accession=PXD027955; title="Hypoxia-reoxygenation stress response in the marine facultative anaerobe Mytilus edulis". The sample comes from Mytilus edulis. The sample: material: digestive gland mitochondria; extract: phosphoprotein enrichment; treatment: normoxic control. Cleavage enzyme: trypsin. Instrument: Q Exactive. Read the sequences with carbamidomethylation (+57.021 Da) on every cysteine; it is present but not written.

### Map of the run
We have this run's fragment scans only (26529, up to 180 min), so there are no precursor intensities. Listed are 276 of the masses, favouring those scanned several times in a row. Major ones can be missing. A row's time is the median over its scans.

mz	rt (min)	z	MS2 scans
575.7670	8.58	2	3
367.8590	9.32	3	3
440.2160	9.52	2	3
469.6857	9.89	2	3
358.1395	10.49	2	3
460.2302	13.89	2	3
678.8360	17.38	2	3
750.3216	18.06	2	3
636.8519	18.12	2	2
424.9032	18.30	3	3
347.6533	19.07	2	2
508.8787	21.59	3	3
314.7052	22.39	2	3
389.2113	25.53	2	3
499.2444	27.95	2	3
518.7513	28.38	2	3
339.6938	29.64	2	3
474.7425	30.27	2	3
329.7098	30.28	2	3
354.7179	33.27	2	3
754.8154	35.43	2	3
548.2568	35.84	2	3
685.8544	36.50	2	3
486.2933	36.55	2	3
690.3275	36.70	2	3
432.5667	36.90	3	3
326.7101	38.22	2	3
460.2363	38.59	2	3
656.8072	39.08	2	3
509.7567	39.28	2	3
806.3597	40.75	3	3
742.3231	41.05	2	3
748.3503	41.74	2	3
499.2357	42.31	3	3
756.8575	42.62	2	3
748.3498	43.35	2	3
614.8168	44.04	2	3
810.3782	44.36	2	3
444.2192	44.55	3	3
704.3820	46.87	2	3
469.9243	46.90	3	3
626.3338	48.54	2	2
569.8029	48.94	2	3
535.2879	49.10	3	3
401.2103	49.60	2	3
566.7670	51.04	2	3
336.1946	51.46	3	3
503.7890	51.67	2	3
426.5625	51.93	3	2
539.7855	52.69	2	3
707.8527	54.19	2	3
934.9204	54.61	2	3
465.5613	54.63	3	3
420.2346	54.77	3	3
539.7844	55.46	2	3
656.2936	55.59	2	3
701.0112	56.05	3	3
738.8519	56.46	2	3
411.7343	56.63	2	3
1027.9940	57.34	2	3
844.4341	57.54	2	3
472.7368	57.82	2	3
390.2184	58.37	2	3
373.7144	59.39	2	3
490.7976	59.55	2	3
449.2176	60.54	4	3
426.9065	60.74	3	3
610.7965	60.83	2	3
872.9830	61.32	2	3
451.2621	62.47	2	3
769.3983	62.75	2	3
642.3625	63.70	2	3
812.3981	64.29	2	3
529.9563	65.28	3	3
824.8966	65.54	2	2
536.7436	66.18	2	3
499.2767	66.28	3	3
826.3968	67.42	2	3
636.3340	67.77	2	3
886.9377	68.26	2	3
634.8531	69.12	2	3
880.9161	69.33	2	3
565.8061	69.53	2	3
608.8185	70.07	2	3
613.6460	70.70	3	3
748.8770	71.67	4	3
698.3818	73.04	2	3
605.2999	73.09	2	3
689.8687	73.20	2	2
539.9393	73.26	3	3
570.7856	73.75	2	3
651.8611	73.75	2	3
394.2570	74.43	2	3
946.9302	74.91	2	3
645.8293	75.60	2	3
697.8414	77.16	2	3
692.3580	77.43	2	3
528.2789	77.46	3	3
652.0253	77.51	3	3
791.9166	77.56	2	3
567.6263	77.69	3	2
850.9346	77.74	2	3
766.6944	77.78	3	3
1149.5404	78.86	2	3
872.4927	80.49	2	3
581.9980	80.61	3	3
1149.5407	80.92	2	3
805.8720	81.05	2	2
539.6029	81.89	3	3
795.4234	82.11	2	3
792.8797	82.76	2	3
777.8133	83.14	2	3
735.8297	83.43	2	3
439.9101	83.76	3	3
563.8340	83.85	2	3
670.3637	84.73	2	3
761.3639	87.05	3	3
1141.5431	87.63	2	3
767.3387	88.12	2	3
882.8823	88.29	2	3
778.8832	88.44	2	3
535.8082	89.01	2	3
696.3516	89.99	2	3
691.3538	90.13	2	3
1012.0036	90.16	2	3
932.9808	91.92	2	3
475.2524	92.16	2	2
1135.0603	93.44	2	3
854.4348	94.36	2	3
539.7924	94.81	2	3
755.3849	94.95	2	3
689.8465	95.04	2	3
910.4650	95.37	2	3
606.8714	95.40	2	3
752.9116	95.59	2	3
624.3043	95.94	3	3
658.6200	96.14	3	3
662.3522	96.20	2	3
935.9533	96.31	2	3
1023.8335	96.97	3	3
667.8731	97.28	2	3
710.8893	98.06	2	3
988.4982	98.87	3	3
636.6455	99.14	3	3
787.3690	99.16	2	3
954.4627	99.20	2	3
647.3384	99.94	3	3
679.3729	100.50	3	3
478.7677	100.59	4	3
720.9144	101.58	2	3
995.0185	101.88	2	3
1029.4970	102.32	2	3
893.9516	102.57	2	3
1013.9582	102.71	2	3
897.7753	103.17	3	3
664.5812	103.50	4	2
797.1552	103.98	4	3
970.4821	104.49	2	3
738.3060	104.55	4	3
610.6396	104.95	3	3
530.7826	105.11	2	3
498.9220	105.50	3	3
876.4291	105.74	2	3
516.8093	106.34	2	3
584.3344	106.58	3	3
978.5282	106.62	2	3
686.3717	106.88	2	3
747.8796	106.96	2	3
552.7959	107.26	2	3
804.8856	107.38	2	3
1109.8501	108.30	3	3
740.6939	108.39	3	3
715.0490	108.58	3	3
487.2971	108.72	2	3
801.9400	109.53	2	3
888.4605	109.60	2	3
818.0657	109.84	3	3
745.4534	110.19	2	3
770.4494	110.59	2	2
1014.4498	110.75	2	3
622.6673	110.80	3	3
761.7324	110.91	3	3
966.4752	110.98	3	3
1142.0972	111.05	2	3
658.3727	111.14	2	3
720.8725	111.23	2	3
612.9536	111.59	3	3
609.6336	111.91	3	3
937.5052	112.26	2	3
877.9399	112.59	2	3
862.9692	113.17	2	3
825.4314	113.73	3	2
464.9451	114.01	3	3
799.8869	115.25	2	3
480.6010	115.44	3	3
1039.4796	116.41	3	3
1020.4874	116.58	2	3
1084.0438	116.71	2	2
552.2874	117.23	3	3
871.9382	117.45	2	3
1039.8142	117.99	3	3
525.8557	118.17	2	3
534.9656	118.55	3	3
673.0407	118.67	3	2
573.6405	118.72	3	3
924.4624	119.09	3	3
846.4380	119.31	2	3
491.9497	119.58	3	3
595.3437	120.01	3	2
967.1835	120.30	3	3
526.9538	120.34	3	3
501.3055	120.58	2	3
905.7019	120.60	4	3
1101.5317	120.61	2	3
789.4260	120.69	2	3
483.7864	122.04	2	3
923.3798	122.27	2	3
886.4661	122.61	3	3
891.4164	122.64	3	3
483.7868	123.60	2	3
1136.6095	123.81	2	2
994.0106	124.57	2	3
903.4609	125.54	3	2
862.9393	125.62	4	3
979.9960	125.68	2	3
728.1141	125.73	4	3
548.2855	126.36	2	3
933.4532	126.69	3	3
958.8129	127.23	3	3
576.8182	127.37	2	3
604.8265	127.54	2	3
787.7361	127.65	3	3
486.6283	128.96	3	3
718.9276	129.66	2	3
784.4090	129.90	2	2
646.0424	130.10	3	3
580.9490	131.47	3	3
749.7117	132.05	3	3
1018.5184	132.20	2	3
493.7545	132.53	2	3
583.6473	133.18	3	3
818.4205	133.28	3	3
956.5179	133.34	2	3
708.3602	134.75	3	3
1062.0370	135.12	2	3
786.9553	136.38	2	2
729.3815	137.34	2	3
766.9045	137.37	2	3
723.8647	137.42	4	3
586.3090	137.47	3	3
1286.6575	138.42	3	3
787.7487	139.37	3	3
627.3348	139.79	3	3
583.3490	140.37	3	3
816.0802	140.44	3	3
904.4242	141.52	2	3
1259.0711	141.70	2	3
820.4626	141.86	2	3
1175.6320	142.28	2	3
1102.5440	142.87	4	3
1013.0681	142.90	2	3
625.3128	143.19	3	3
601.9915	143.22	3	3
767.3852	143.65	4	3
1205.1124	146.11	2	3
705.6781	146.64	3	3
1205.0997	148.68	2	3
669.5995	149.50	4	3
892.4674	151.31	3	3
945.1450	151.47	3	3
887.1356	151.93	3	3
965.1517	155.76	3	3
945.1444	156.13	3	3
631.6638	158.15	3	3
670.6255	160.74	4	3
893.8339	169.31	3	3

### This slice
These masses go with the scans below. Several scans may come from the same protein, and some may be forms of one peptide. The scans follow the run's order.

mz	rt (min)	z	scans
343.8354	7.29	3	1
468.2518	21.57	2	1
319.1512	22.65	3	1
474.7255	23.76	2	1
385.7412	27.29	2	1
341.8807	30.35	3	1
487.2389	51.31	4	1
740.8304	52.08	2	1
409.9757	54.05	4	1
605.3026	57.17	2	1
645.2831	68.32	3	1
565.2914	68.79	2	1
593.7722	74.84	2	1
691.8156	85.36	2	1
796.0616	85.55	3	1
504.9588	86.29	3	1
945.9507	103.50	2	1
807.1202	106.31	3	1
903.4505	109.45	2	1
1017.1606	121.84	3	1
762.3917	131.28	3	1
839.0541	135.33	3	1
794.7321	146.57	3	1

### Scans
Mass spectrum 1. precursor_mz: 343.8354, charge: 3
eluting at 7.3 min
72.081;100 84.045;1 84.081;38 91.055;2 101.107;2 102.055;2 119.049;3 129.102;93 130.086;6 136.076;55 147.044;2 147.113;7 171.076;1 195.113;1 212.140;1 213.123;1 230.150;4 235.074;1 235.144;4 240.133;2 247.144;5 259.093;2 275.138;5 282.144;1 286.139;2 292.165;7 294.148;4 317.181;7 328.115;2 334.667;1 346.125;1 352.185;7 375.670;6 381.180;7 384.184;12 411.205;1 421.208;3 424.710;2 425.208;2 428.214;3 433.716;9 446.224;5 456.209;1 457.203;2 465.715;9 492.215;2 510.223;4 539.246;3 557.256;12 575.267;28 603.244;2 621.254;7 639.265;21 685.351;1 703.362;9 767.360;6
Proposed peptides:
- VYKEESM[Oxidation]K (prob. 99%)
Assigned peaks: [(72.081, "imm(V)"), (84.045, "imm(E-H2O)"), (84.081, "imm(K-NH3)"), (101.107, "imm(K)"), (102.055, "imm(E)"), (129.102, "y1-H2O"), (130.086, "y1-NH3"), (136.076, "imm(Y)"), (147.113, "y1"), (230.150, "y2-CH4SO"), (235.074, "int. SM[Oxidation]"), (235.144, "a2"), (259.093, "int. EE"), (292.165, "int. YK"), (294.148, "y2"), (317.181, "y3-CH4SO"), (328.115, "int. EES-H2O"), (346.125, "int. EES"), (352.185, "y6-CH4SO 2+"), (375.670, "y6-NH3 2+"), (381.180, "y3"), (384.184, "y6 2+"), (421.208, "int. YKE"), (433.716, "y7-CH4SO 2+"), (446.224, "y4-CH4SO"), (457.203, "y7-NH3 2+"), (465.715, "y7 2+"), (492.215, "y4-H2O"), (510.223, "y4"), (575.267, "y5-CH4SO"), (621.254, "y5-H2O"), (639.265, "y5"), (703.362, "y6-CH4SO"), (767.360, "y6")]

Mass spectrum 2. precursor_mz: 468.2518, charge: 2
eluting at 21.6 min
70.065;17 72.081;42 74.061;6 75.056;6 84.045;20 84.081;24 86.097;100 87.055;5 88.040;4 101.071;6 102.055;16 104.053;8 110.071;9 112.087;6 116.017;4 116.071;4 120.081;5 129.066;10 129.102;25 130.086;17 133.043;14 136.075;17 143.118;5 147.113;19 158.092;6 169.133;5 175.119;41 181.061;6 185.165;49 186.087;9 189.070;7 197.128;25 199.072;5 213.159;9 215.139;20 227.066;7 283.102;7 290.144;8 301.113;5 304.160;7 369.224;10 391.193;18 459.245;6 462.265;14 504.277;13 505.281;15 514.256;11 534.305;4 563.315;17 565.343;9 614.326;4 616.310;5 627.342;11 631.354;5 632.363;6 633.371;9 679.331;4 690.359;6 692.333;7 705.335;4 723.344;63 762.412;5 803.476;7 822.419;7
Proposed peptides:
- LVCTSTVR (prob. 99%)
Assigned peaks: [(72.081, "imm(V)"), (74.061, "imm(T)"), (86.097, "imm(L/I)"), (112.087, "imm(R-NH3)"), (133.043, "imm(C(cam))"), (158.092, "y1-NH3"), (175.119, "y1"), (185.165, "a2"), (213.159, "b2"), (459.245, "precursor-H2O 2+"), (462.265, "y4"), (563.315, "y5"), (705.335, "y6-H2O"), (723.344, "y6"), (822.419, "y7")]

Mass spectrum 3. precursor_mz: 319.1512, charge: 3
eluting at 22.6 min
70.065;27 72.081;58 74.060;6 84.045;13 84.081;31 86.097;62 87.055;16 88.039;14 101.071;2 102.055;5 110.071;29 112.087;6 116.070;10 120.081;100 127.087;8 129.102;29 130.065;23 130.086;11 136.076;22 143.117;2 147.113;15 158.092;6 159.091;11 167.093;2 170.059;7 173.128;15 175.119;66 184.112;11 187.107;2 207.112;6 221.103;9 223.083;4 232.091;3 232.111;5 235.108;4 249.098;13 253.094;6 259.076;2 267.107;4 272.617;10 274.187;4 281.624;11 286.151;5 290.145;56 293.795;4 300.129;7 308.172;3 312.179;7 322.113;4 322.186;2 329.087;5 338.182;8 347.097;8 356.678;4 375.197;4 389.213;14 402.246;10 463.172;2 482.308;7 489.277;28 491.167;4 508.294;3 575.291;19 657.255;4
Proposed peptides:
- NEHWVDR (prob. 95%)
Assigned peaks: [(72.081, "imm(V)"), (84.045, "imm(E-H2O)"), (87.055, "a1"), (88.039, "imm(D)"), (102.055, "imm(E)"), (110.071, "imm(H)"), (112.087, "imm(R-NH3)"), (158.092, "y1-NH3"), (159.091, "imm(W)"), (175.119, "y1"), (290.145, "y2"), (356.678, "y5 2+"), (389.213, "y3"), (575.291, "y4")]

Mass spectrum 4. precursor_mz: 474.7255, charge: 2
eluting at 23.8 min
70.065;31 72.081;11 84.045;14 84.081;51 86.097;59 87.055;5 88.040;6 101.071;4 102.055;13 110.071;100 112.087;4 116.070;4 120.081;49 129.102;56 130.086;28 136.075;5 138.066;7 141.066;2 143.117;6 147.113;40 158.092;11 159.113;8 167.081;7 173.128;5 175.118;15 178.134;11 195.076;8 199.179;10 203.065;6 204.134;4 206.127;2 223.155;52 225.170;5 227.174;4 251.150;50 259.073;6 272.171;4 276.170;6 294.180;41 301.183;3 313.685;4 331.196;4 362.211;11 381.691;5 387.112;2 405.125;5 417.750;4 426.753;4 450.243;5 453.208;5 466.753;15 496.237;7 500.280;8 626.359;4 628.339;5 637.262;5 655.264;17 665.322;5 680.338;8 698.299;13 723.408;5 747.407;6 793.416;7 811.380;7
Proposed peptides:
- HLSDSDFK (prob. 99%)
Assigned peaks: [(84.081, "imm(K-NH3)"), (86.097, "imm(L/I)"), (88.040, "imm(D)"), (110.071, "imm(H)"), (120.081, "imm(F)"), (129.102, "y1-H2O"), (130.086, "y1-NH3"), (147.113, "y1"), (203.065, "int. SD"), (223.155, "a2"), (251.150, "b2"), (276.170, "y2-H2O"), (294.180, "y2"), (405.125, "int. SDSD"), (453.208, "b4"), (496.237, "y4"), (655.264, "b6"), (698.299, "y6"), (811.380, "y7")]

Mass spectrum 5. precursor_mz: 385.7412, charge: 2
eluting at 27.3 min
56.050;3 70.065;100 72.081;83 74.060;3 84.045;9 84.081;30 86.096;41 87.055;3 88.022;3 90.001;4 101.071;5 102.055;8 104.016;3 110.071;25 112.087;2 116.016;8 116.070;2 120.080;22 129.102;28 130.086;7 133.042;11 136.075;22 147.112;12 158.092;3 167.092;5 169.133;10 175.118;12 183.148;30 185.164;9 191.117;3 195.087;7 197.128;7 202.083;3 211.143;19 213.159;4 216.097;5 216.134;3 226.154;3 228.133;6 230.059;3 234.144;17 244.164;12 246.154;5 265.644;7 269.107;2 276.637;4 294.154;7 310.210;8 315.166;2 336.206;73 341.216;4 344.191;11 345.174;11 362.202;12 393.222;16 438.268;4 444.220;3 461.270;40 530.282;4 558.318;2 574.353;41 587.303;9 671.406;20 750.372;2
Proposed peptides:
- VPLVQSK (prob. 99%)
Assigned peaks: [(70.065, "imm(P)"), (72.081, "imm(V)"), (84.045, "imm(Q-NH3)"), (84.081, "imm(K-NH3)"), (86.096, "imm(L/I)"), (101.071, "imm(Q)"), (129.102, "y1-H2O"), (130.086, "y1-NH3"), (147.112, "y1"), (169.133, "a2"), (183.148, "int. PL-CO"), (185.164, "int. LV-CO"), (197.128, "b2"), (211.143, "int. PL"), (213.159, "int. LV"), (216.097, "int. QS"), (216.134, "y2-H2O"), (228.133, "int. VQ"), (234.144, "y2"), (310.210, "b3"), (315.166, "int. VQS"), (336.206, "y6 2+"), (341.216, "int. LVQ"), (344.191, "y3-H2O"), (345.174, "y3-NH3"), (362.202, "y3"), (438.268, "int. PLVQ"), (461.270, "y4"), (574.353, "y5"), (671.406, "y6")]

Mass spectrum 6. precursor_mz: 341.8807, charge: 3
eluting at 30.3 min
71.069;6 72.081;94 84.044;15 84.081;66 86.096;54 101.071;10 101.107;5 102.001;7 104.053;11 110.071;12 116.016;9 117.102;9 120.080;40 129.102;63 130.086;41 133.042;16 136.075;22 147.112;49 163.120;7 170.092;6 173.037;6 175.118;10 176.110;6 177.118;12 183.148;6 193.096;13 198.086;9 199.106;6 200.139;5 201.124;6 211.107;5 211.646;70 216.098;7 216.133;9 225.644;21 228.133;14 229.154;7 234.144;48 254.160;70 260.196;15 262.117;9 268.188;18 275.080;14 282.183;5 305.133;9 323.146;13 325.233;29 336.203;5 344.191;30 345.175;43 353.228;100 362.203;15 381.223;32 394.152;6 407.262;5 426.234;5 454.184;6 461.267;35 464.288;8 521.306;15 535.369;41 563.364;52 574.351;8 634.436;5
Relative to scan 5, the neutral mass is about 253.15 Da heavier. Shared peaks include that scan's y1, y2, y3, y4, y5 and y6 2+. Shifted by that mass: that scan's b3 to 563.364 (b5 here).
Proposed peptides:
- PRVPLVQSK (prob. 99%)
Assigned peaks: [(72.081, "imm(V)"), (84.044, "imm(Q-NH3)"), (84.081, "imm(K-NH3)"), (86.096, "imm(L/I)"), (101.071, "imm(Q)"), (101.107, "imm(K)"), (129.102, "y1-H2O"), (130.086, "y1-NH3"), (147.112, "y1"), (177.118, "b3 2+"), (198.086, "int. QS-H2O"), (200.139, "int. VQ-CO"), (216.098, "int. QS"), (216.133, "y2-H2O"), (225.644, "b4 2+"), (228.133, "int. VQ"), (234.144, "y2"), (254.160, "b2"), (282.183, "b5 2+"), (325.233, "a3"), (336.203, "y6 2+"), (344.191, "y3-H2O"), (345.175, "y3-NH3"), (353.228, "b3"), (362.203, "y3"), (461.267, "y4"), (535.369, "a5"), (563.364, "b5"), (574.351, "y5")]

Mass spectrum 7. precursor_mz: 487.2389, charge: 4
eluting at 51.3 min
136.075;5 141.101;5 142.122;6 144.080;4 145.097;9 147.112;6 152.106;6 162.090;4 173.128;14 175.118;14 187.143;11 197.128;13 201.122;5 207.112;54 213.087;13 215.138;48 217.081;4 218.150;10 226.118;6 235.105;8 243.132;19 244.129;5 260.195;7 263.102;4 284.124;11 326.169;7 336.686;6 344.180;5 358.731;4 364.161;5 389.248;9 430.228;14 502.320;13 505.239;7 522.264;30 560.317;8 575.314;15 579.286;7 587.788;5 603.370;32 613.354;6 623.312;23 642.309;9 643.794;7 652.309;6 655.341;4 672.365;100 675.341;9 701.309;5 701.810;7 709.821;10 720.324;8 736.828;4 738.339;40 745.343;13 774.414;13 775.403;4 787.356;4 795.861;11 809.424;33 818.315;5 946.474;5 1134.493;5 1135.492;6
Proposed peptides:
- LELTADENNHHPGELTR (prob. 99%)
Assigned peaks: [(175.118, "y1"), (215.138, "a2"), (243.132, "b2"), (284.124, "int. PGE"), (326.169, "int. ELT-H2O"), (336.686, "y6 2+"), (344.180, "int. ELT"), (389.248, "y3"), (575.314, "y5"), (587.788, "y10 2+"), (643.794, "y11-NH3 2+"), (652.309, "y11 2+"), (655.341, "y6-NH3"), (672.365, "y6"), (701.309, "y12-NH3 2+"), (701.810, "y12-NH3 2+ isotope"), (709.821, "y12 2+"), (736.828, "y13-NH3 2+"), (745.343, "y13 2+"), (787.356, "y14-NH3 2+"), (795.861, "y14 2+"), (809.424, "y7"), (946.474, "y8")]

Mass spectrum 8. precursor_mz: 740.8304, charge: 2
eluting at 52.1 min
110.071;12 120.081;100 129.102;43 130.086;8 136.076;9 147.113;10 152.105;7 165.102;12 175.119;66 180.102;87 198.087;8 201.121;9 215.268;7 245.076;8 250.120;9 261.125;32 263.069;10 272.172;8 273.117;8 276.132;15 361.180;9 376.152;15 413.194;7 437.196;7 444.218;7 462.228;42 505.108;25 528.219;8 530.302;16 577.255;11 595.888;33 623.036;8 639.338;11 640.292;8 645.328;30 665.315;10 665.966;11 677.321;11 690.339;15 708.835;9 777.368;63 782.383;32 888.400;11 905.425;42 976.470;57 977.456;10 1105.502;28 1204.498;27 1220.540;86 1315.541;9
Proposed peptides:
- LM[Oxidation]DEAQSLDTADR (prob. 99%)
Assigned peaks: [(175.119, "y1"), (201.121, "int. SL"), (245.076, "int. DE"), (261.125, "b2"), (263.069, "int. M[Oxidation]D"), (273.117, "y2-NH3"), (361.180, "y3"), (376.152, "b3"), (444.218, "y4-H2O"), (462.228, "y4"), (577.255, "y5"), (640.292, "b6-CH4SO"), (690.339, "y6"), (708.835, "precursor-CH4SO 2+"), (777.368, "y7"), (888.400, "y8-NH3"), (905.425, "y8"), (976.470, "y9"), (1105.502, "y10"), (1220.540, "y11")]

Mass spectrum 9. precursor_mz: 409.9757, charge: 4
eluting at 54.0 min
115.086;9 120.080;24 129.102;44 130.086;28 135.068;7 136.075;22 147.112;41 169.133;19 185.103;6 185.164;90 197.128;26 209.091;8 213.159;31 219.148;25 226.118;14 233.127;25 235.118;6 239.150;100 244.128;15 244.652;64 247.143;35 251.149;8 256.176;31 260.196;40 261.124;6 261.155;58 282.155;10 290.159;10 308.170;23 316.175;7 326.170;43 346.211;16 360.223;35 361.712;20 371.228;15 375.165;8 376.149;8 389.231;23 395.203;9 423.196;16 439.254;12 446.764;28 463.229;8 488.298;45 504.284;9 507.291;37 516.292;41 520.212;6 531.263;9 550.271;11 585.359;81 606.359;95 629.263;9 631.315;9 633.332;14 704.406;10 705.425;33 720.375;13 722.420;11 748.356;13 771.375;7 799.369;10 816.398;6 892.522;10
Proposed peptides: unidentified

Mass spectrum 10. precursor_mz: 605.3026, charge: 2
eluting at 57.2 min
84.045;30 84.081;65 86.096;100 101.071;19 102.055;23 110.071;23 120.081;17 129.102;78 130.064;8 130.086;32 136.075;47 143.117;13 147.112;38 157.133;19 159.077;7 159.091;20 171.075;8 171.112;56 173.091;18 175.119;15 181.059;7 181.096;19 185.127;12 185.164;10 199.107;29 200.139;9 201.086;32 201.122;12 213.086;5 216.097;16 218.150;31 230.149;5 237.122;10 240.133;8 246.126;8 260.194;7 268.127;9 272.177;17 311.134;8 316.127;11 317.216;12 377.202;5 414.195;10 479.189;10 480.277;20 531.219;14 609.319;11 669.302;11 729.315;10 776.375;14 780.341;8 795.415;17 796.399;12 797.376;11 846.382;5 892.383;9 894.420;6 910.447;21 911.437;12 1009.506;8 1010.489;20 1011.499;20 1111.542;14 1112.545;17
Proposed peptides:
- AEVLQEYTEK (prob. 95%)
Assigned peaks: [(84.045, "imm(E-H2O)"), (84.081, "imm(K-NH3)"), (86.096, "imm(L/I)"), (101.071, "imm(Q)"), (102.055, "imm(E)"), (129.102, "y1-H2O"), (130.086, "y1-NH3"), (136.075, "imm(Y)"), (147.112, "y1"), (173.091, "a2"), (201.086, "b2"), (377.202, "y3"), (669.302, "y5"), (780.341, "y6-NH3"), (910.447, "y7"), (1009.506, "y8")]
Probably co-isolated: PTSQWEYVAK, charge 2, m/z 604.80; its peaks: b2 199.107, y2 218.150, y3 317.216, b4 414.195, y4 480.277, y5 609.319, b6 729.315, b7 892.383, y8 1010.489, y9 1111.542

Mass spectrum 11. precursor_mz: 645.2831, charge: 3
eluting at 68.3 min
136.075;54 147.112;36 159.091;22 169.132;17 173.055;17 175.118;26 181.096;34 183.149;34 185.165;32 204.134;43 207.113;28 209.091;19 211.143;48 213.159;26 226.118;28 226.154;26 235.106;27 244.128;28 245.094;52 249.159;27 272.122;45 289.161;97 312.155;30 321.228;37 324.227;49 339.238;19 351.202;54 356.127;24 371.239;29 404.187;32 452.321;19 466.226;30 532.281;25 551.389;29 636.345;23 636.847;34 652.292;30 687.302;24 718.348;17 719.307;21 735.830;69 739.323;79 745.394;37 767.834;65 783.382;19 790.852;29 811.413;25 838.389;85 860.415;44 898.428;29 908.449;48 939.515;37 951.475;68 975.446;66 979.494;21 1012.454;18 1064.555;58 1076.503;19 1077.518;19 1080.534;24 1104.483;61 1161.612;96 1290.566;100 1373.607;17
Proposed peptides:
- DGVQPM[Oxidation]WEDDVNKDGGR (prob. 99%)
Assigned peaks: [(159.091, "imm(W)"), (173.055, "b2"), (175.118, "y1"), (244.128, "a3"), (272.122, "b3"), (289.161, "y3"), (404.187, "y4"), (532.281, "y5"), (687.302, "y12-CH4SO 2+"), (719.307, "y12 2+"), (735.830, "y13-CH4SO 2+"), (745.394, "y7"), (767.834, "y13 2+"), (860.415, "y8"), (975.446, "y9"), (1104.483, "y10"), (1290.566, "y11"), (1373.607, "y12-CH4SO")]

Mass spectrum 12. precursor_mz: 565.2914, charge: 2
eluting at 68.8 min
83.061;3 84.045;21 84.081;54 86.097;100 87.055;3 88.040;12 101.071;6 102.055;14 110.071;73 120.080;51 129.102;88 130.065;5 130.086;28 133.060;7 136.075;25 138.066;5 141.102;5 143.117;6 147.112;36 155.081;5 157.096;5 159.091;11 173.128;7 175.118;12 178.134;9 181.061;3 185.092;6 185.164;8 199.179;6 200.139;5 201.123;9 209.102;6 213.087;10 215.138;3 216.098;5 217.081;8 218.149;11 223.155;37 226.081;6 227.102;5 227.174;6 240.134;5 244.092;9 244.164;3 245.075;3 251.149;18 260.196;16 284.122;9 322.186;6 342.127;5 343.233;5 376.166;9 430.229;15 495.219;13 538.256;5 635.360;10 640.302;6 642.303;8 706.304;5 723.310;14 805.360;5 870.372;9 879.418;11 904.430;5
Proposed peptides:
- HIDEPMFLK (prob. 99%)
Assigned peaks: [(84.045, "imm(E-H2O)"), (84.081, "imm(K-NH3)"), (86.097, "imm(L/I)"), (88.040, "imm(D)"), (102.055, "imm(E)"), (110.071, "imm(H)"), (120.080, "imm(F)"), (129.102, "y1-H2O"), (130.086, "y1-NH3"), (147.112, "y1"), (217.081, "int. DE-CO"), (223.155, "a2"), (227.102, "int. EP"), (245.075, "int. DE"), (251.149, "b2"), (260.196, "y2"), (342.127, "int. DEP"), (376.166, "int. PMF"), (495.219, "b4"), (635.360, "y5"), (723.310, "b6"), (870.372, "b7"), (879.418, "y7")]

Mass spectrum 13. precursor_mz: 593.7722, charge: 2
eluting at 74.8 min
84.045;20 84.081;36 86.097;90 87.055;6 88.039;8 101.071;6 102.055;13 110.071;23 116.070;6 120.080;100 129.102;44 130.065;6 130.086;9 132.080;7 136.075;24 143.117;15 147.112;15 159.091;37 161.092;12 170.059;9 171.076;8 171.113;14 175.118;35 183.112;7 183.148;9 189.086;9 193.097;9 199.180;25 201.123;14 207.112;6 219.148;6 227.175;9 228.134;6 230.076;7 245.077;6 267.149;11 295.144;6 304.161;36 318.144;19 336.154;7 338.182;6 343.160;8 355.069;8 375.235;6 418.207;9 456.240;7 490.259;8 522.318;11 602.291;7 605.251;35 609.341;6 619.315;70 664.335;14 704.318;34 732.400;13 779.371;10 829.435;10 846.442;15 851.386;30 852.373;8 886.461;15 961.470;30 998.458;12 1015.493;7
Proposed peptides:
- TSFFVGEDER (prob. 99%)
Assigned peaks: [(84.045, "imm(E-H2O)"), (88.039, "imm(D)"), (102.055, "imm(E)"), (120.080, "imm(F)"), (161.092, "a2"), (171.076, "b2-H2O"), (175.118, "y1"), (189.086, "b2"), (304.161, "y2"), (318.144, "b3-H2O"), (336.154, "b3"), (605.251, "y5"), (704.318, "y6"), (851.386, "y7"), (998.458, "y8")]

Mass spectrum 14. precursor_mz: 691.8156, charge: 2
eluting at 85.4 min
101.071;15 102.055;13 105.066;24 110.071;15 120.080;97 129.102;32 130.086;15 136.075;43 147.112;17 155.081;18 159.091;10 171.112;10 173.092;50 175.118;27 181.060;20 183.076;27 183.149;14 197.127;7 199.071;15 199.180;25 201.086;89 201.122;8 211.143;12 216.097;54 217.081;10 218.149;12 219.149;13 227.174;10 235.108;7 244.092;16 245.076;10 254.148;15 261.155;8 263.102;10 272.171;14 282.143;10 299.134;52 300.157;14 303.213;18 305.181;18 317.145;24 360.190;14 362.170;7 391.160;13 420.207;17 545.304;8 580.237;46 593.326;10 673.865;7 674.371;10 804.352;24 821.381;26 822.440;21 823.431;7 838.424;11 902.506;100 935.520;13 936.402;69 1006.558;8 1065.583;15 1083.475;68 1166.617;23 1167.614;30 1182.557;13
Proposed peptides:
- EAVFDQLCDSAK (prob. 99%)
Assigned peaks: [(101.071, "imm(Q)"), (102.055, "a1"), (120.080, "imm(F)"), (129.102, "y1-H2O"), (130.086, "y1-NH3"), (147.112, "y1"), (171.112, "int. AV"), (173.092, "a2"), (183.076, "b2-H2O"), (201.086, "b2"), (201.122, "y2-NH3"), (218.149, "y2"), (235.108, "int. FD-CO"), (244.092, "int. DQ"), (263.102, "int. FD"), (282.143, "b3-H2O"), (300.157, "b3"), (305.181, "y3"), (362.170, "int. VFD"), (391.160, "int. FDQ"), (420.207, "y4"), (580.237, "y5"), (804.352, "y7-NH3"), (821.381, "y7"), (936.402, "y8"), (1083.475, "y9")]
Probably co-isolated: SQTYPLFIQER, charge 2, m/z 691.36; its peaks: y1 175.118, b2 216.097, b3 317.145, y4 545.304, y7 902.506, y9 1166.617

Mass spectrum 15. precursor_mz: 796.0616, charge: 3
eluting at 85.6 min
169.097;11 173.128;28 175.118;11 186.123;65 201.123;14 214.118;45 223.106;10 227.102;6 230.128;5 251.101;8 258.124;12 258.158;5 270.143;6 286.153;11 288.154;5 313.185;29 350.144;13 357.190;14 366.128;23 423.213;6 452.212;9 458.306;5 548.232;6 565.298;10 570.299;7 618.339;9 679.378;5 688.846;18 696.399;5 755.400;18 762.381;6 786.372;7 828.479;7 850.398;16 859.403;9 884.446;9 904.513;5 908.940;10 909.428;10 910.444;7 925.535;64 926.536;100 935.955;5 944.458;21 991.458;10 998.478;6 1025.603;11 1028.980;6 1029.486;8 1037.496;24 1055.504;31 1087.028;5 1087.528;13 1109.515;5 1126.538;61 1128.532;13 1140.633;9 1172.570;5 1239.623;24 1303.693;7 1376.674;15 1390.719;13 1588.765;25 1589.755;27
Proposed peptides:
- NVVWAVEPDHLAGNEHCGIIR (prob. 99%)
Assigned peaks: [(175.118, "y1"), (186.123, "a2"), (214.118, "b2"), (227.102, "int. EP"), (230.128, "int. WA-CO"), (258.124, "int. WA"), (258.158, "int. VW-CO"), (286.153, "int. VW"), (313.185, "b3"), (350.144, "int. PDH"), (357.190, "int. VWA"), (458.306, "y4"), (570.299, "b5"), (618.339, "y5"), (688.846, "y12 2+"), (755.400, "y6"), (786.372, "y14-NH3 2+"), (850.398, "y15-H2O 2+"), (859.403, "y15 2+"), (884.446, "y7"), (908.940, "y16 2+"), (935.955, "y17-NH3 2+"), (944.458, "y17 2+"), (998.478, "y8"), (1028.980, "y18-NH3 2+"), (1029.486, "y18-NH3 2+ isotope"), (1037.496, "y18 2+"), (1055.504, "y9"), (1087.028, "y19 2+"), (1087.528, "y19 2+ isotope"), (1109.515, "y10-NH3"), (1126.538, "y10"), (1239.623, "y11"), (1376.674, "y12"), (1588.765, "y14"), (1589.755, "y14 isotope")]

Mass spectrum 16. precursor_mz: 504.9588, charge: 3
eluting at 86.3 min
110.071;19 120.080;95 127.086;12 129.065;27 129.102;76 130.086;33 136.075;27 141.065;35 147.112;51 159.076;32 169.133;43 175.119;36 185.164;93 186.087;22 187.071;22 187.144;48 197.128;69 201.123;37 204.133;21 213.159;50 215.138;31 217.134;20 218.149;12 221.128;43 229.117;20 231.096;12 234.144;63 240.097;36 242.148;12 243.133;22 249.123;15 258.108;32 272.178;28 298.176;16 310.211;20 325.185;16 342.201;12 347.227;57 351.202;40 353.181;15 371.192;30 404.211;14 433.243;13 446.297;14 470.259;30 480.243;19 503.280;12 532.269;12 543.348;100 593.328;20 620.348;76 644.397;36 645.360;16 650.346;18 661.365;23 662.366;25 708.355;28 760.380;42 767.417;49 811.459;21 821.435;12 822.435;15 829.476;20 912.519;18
Proposed peptides:
- VLEQLTGQTPVLSK (prob. 99%)
Assigned peaks: [(129.102, "y1-H2O"), (130.086, "y1-NH3"), (147.112, "y1"), (185.164, "a2"), (213.159, "b2"), (215.138, "y4-NH3 2+"), (234.144, "y2"), (272.178, "y5 2+"), (298.176, "int. TPV"), (310.211, "int. PVL"), (342.201, "b3"), (347.227, "y3"), (353.181, "int. LEQ-H2O"), (371.192, "int. LEQ"), (446.297, "y4"), (470.259, "b4"), (543.348, "y5"), (644.397, "y6"), (811.459, "y8-H2O"), (829.476, "y8"), (912.519, "y9-H2O")]

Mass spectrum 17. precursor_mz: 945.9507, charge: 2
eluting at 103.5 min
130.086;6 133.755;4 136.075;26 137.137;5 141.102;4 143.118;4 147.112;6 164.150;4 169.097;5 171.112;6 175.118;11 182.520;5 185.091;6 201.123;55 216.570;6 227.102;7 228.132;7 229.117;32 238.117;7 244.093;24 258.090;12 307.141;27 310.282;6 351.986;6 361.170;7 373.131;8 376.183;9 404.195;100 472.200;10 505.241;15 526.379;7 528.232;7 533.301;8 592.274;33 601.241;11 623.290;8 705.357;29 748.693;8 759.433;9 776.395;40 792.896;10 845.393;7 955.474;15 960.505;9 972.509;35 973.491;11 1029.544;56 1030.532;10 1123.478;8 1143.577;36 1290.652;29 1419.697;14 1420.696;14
Proposed peptides:
- DLDQEFNGPVALSTPCK (prob. 99%)
Assigned peaks: [(130.086, "y1-NH3"), (143.118, "int. VA-CO"), (147.112, "y1"), (171.112, "int. VA"), (201.123, "a2"), (229.117, "b2"), (244.093, "int. DQ"), (258.090, "int. PC"), (307.141, "y2"), (373.131, "int. DQE"), (404.195, "y3"), (472.200, "b4"), (505.241, "y4"), (592.274, "y5"), (601.241, "b5"), (705.357, "y6"), (776.395, "y7"), (972.509, "y9"), (1029.544, "y10"), (1143.577, "y11"), (1290.652, "y12"), (1419.697, "y13"), (1420.696, "y13 isotope")]

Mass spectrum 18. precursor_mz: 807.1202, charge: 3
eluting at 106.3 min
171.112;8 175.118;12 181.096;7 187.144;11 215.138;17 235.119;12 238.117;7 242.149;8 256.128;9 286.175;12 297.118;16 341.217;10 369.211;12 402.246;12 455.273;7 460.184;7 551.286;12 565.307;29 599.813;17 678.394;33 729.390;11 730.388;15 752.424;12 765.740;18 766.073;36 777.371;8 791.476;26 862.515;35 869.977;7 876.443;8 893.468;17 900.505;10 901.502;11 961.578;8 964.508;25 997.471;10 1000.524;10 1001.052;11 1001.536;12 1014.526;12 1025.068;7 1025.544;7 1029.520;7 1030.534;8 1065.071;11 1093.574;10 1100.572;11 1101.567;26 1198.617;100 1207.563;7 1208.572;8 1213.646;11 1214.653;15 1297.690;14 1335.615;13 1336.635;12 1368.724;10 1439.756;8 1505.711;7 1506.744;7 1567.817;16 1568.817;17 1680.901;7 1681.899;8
Proposed peptides:
- EIKPSAIIGAAAVPHAFTEEIVR (prob. 99%)
Assigned peaks: [(175.118, "y1"), (215.138, "a2"), (238.117, "int. PSA-H2O"), (242.149, "int. IGA"), (256.128, "int. PSA"), (369.211, "int. PSAI"), (455.273, "b9 2+"), (551.286, "y9 2+"), (599.813, "y10 2+"), (876.443, "y7-NH3"), (893.468, "y7"), (964.508, "y8"), (1065.071, "b21-NH3 2+"), (1101.567, "y9"), (1198.617, "y10"), (1297.690, "y11"), (1368.724, "y12"), (1439.756, "y13"), (1567.817, "y15"), (1568.817, "y15 isotope"), (1680.901, "y16"), (1681.899, "y16 isotope")]

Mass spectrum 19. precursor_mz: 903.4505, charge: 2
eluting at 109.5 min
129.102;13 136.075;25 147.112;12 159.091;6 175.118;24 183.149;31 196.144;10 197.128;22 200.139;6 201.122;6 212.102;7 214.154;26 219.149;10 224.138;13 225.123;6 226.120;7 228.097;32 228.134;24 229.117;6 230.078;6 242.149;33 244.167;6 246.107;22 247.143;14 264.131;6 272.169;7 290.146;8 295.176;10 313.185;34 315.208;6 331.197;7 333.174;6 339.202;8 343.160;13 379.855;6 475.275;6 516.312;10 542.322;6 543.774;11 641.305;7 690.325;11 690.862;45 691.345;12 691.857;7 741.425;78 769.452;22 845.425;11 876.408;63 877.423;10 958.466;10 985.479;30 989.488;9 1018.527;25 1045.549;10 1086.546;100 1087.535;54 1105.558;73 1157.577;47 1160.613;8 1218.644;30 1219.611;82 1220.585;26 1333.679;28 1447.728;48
Proposed peptides:
- SSALNDLSNYPQLLDR (prob. 99%)
Assigned peaks: [(136.075, "imm(Y)"), (175.118, "y1"), (228.097, "b3-H2O"), (246.107, "b3"), (290.146, "y2"), (339.202, "int. PQL"), (343.160, "int. LND"), (516.312, "y4"), (741.425, "y6"), (1018.527, "y8"), (1087.535, "y9-H2O"), (1105.558, "y9"), (1218.644, "y10"), (1333.679, "y11"), (1447.728, "y12")]

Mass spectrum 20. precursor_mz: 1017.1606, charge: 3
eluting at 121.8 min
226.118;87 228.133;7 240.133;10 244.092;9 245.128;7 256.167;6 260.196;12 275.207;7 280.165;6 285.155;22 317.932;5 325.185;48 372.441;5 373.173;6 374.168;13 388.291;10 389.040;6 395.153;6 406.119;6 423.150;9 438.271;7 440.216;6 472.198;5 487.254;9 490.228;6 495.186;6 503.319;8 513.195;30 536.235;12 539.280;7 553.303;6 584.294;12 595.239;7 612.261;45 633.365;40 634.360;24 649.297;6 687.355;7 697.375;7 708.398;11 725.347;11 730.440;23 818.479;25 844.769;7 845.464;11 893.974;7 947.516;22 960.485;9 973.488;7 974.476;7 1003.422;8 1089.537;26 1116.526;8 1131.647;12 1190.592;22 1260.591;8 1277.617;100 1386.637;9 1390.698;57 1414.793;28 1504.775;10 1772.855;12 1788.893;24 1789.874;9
Proposed peptides: not identified
Seems to contain ions of: IGEGQVIMNCCTGGDWGEEEKADIPSVIAEGKPFEIK, charge 4, m/z 1016.73; its peaks: y2 260.196, y5 633.365, y7 818.479, y8 947.516, y10 1131.647, y13 1414.793

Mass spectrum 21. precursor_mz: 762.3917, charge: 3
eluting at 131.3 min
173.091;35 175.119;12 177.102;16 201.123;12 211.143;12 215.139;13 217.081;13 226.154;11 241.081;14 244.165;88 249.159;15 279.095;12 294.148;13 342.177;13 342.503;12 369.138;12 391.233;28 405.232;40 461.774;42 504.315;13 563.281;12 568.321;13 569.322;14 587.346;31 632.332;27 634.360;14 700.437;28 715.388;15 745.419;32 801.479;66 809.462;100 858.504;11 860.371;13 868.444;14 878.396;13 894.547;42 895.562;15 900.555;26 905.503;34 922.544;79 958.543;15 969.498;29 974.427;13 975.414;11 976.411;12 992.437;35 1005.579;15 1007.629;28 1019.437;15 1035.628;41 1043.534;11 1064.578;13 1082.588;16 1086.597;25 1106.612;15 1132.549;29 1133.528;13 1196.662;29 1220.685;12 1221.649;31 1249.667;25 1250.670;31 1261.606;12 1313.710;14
Proposed peptides:
- EEQSEFKNPLLTSFNLLM[Oxidation]K at M+1 (prob. 90%)
Assigned peaks: [(241.081, "b2-H2O"), (294.148, "y2"), (369.138, "b3-H2O"), (634.360, "y5"), (860.371, "b7-H2O"), (868.444, "y7"), (878.396, "b7"), (905.503, "y8-CH4SO"), (969.498, "y8"), (974.427, "b8-H2O"), (975.414, "b8-NH3"), (976.411, "b8-NH3 isotope"), (992.437, "b8"), (1064.578, "y9-H2O"), (1082.588, "y9")]

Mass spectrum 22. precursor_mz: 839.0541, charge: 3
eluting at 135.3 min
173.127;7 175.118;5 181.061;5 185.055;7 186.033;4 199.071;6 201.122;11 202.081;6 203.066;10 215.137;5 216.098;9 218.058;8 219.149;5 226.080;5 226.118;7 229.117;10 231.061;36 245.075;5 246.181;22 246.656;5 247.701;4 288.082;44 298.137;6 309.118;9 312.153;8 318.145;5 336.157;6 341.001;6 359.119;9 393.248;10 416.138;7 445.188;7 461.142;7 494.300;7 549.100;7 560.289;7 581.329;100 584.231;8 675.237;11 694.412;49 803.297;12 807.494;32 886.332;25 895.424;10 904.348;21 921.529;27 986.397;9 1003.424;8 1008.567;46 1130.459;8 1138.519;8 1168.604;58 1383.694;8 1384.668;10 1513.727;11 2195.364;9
Proposed peptides:
- DDGAGCVQTVESQCSNLISTFVK (prob. 99%)
Assigned peaks: [(173.127, "int. TV-CO"), (201.122, "int. TV"), (202.081, "int. SN"), (203.066, "a2"), (216.098, "int. SQ"), (218.058, "int. GC"), (229.117, "int. VE"), (231.061, "b2"), (246.181, "y2"), (288.082, "b3"), (318.145, "int. STF-H2O"), (336.157, "int. STF"), (359.119, "b4"), (393.248, "y3"), (416.138, "b5"), (445.188, "int. GCVQ"), (494.300, "y4"), (581.329, "y5"), (675.237, "b7"), (694.412, "y6"), (803.297, "b8"), (807.494, "y7"), (886.332, "b9-H2O"), (904.348, "b9"), (921.529, "y8"), (986.397, "b10-NH3"), (1003.424, "b10"), (1008.567, "y9"), (1168.604, "y10"), (1383.694, "y12")]

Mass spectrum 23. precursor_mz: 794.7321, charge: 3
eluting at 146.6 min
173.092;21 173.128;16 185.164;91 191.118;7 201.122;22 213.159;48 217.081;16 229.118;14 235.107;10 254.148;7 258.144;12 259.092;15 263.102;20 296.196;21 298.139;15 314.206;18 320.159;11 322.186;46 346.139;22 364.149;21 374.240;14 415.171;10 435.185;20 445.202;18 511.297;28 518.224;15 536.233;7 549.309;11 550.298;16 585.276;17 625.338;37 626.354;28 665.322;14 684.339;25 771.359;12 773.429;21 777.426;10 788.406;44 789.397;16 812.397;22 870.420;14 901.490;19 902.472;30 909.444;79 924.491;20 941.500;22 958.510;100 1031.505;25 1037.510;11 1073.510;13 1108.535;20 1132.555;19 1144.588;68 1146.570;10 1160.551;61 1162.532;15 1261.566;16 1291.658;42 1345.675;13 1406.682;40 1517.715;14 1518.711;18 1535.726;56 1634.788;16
Proposed peptides:
- LVTAFDTVEDFWGLYNHVQK (prob. 99%)
Assigned peaks: [(173.092, "int. TA"), (173.128, "int. VT-CO"), (185.164, "a2"), (201.122, "int. VT"), (213.159, "b2"), (217.081, "int. DT"), (229.118, "int. VE"), (235.107, "int. FD-CO"), (258.144, "y2-NH3"), (263.102, "int. FD"), (296.196, "b3-H2O"), (314.206, "b3"), (320.159, "int. TAF"), (346.139, "int. FDT-H2O"), (364.149, "int. FDT"), (374.240, "y3"), (415.171, "int. YNH"), (435.185, "int. TAFD"), (511.297, "y4"), (625.338, "y5"), (788.406, "y6"), (901.490, "y7"), (958.510, "y8"), (1073.510, "b10-H2O"), (1144.588, "y9"), (1291.658, "y10"), (1406.682, "y11"), (1517.715, "y12-H2O"), (1518.711, "y12-NH3"), (1535.726, "y12"), (1634.788, "y13")]

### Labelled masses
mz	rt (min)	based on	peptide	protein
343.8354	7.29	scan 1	VYKEESM[Oxidation]K	Large ribosomal subunit protein uL5 (A0A8S3QSS3)
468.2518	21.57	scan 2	LVCTSTVR	NBEA (A0A8S3RH47)
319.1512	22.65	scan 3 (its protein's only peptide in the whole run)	NEHWVDR	CIDE-N domain-containing protein (A0A8S3SG05) (rests on one peptide)
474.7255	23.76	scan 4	HLSDSDFK	PDIA5 (A0A8S3VMF0)
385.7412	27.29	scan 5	VPLVQSK	Small ribosomal subunit protein uS4 (A0A8S3SK82)
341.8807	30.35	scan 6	PRVPLVQSK	Small ribosomal subunit protein uS4 (A0A8S3SK82)
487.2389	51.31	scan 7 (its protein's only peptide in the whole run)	LELTADENNHHPGELTR	TLDc domain-containing protein (A0A8S3TBC5) (rests on one peptide)
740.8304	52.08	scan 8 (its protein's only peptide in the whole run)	LM[Oxidation]DEAQSLDTADR	NAA15_16 (A0A8S3TFE1) (rests on one peptide)
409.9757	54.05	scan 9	unknown	-
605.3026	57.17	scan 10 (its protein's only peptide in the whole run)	AEVLQEYTEK	THD domain-containing protein (A0A8S3QL62) (rests on one peptide)
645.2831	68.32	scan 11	DGVQPM[Oxidation]WEDDVNKDGGR	EIF4E (A0A8S3QVG6)
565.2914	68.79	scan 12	HIDEPMFLK	E1.1.1.40 (A0A8S3RWZ8)
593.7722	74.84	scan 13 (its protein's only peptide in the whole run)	TSFFVGEDER	SLC4A10 (A0A8S3QZZ0) (rests on one peptide)
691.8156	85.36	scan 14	EAVFDQLCDSAK	Inactive rhomboid protein 2 (A0A8S3T0R8)
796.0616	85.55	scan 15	NVVWAVEPDHLAGNEHCGIIR	MRC (A0A8S3SIN1)
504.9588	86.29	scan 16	VLEQLTGQTPVLSK	Large ribosomal subunit protein uL5 (A0A8S3QSS3)
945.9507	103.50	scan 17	DLDQEFNGPVALSTPCK	NBEA (A0A8S3RH47)
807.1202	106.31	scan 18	EIKPSAIIGAAAVPHAFTEEIVR	E1.1.1.40 (A0A8S3RWZ8)
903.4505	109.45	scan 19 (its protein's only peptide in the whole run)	SSALNDLSNYPQLLDR	Band 7 domain-containing protein (A0A8S3RH35) (rests on one peptide)
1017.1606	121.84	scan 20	unknown	-
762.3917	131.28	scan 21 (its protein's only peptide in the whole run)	EEQSEFKNPLLTSFNLLM[Oxidation]K at M+1	TLDc domain-containing protein (A0A8S3TBC5) (rests on one peptide)
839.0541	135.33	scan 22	DDGAGCVQTVESQCSNLISTFVK	Inactive rhomboid protein 2 (A0A8S3T0R8)
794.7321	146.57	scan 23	LVTAFDTVEDFWGLYNHVQK	EIF4E (A0A8S3QVG6)

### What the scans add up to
- Scans 1 and 16: 2 peptides of Large ribosomal subunit protein uL5 (MEDL_13007, A0A8S3QSS3). These scans cover residues 45-58 and 147-154 of its 168 residues.
- Scans 2 and 17: 2 peptides of NBEA (MEDL_22140, A0A8S3RH47). These scans cover residues 1153-1160 and 1766-1782 of its 1861 residues.
- Scans 5 and 6: 2 peptides of Small ribosomal subunit protein uS4 (MEDL_34606, A0A8S3SK82). These scans cover residues 2-10 of its 190 residues.
- Scans 7 and 21: 2 peptides of TLDc domain-containing protein (MEDL_43653, A0A8S3TBC5). These scans cover residues 50-66 and 262-280 of its 478 residues.
- Scans 11 and 23: 2 peptides of EIF4E (MEDL_13119, A0A8S3QVG6). These scans cover residues 65-84 and 99-115 of its 220 residues.
- Scans 12 and 18: 2 peptides of E1.1.1.40 (MEDL_27420, A0A8S3RWZ8). These scans cover residues 123-145 and 224-232 of its 319 residues.
- Scans 14 and 22: 2 peptides of Inactive rhomboid protein 2 (MEDL_40396, A0A8S3T0R8). These scans cover residues 225-236 and 358-380 of its 728 residues.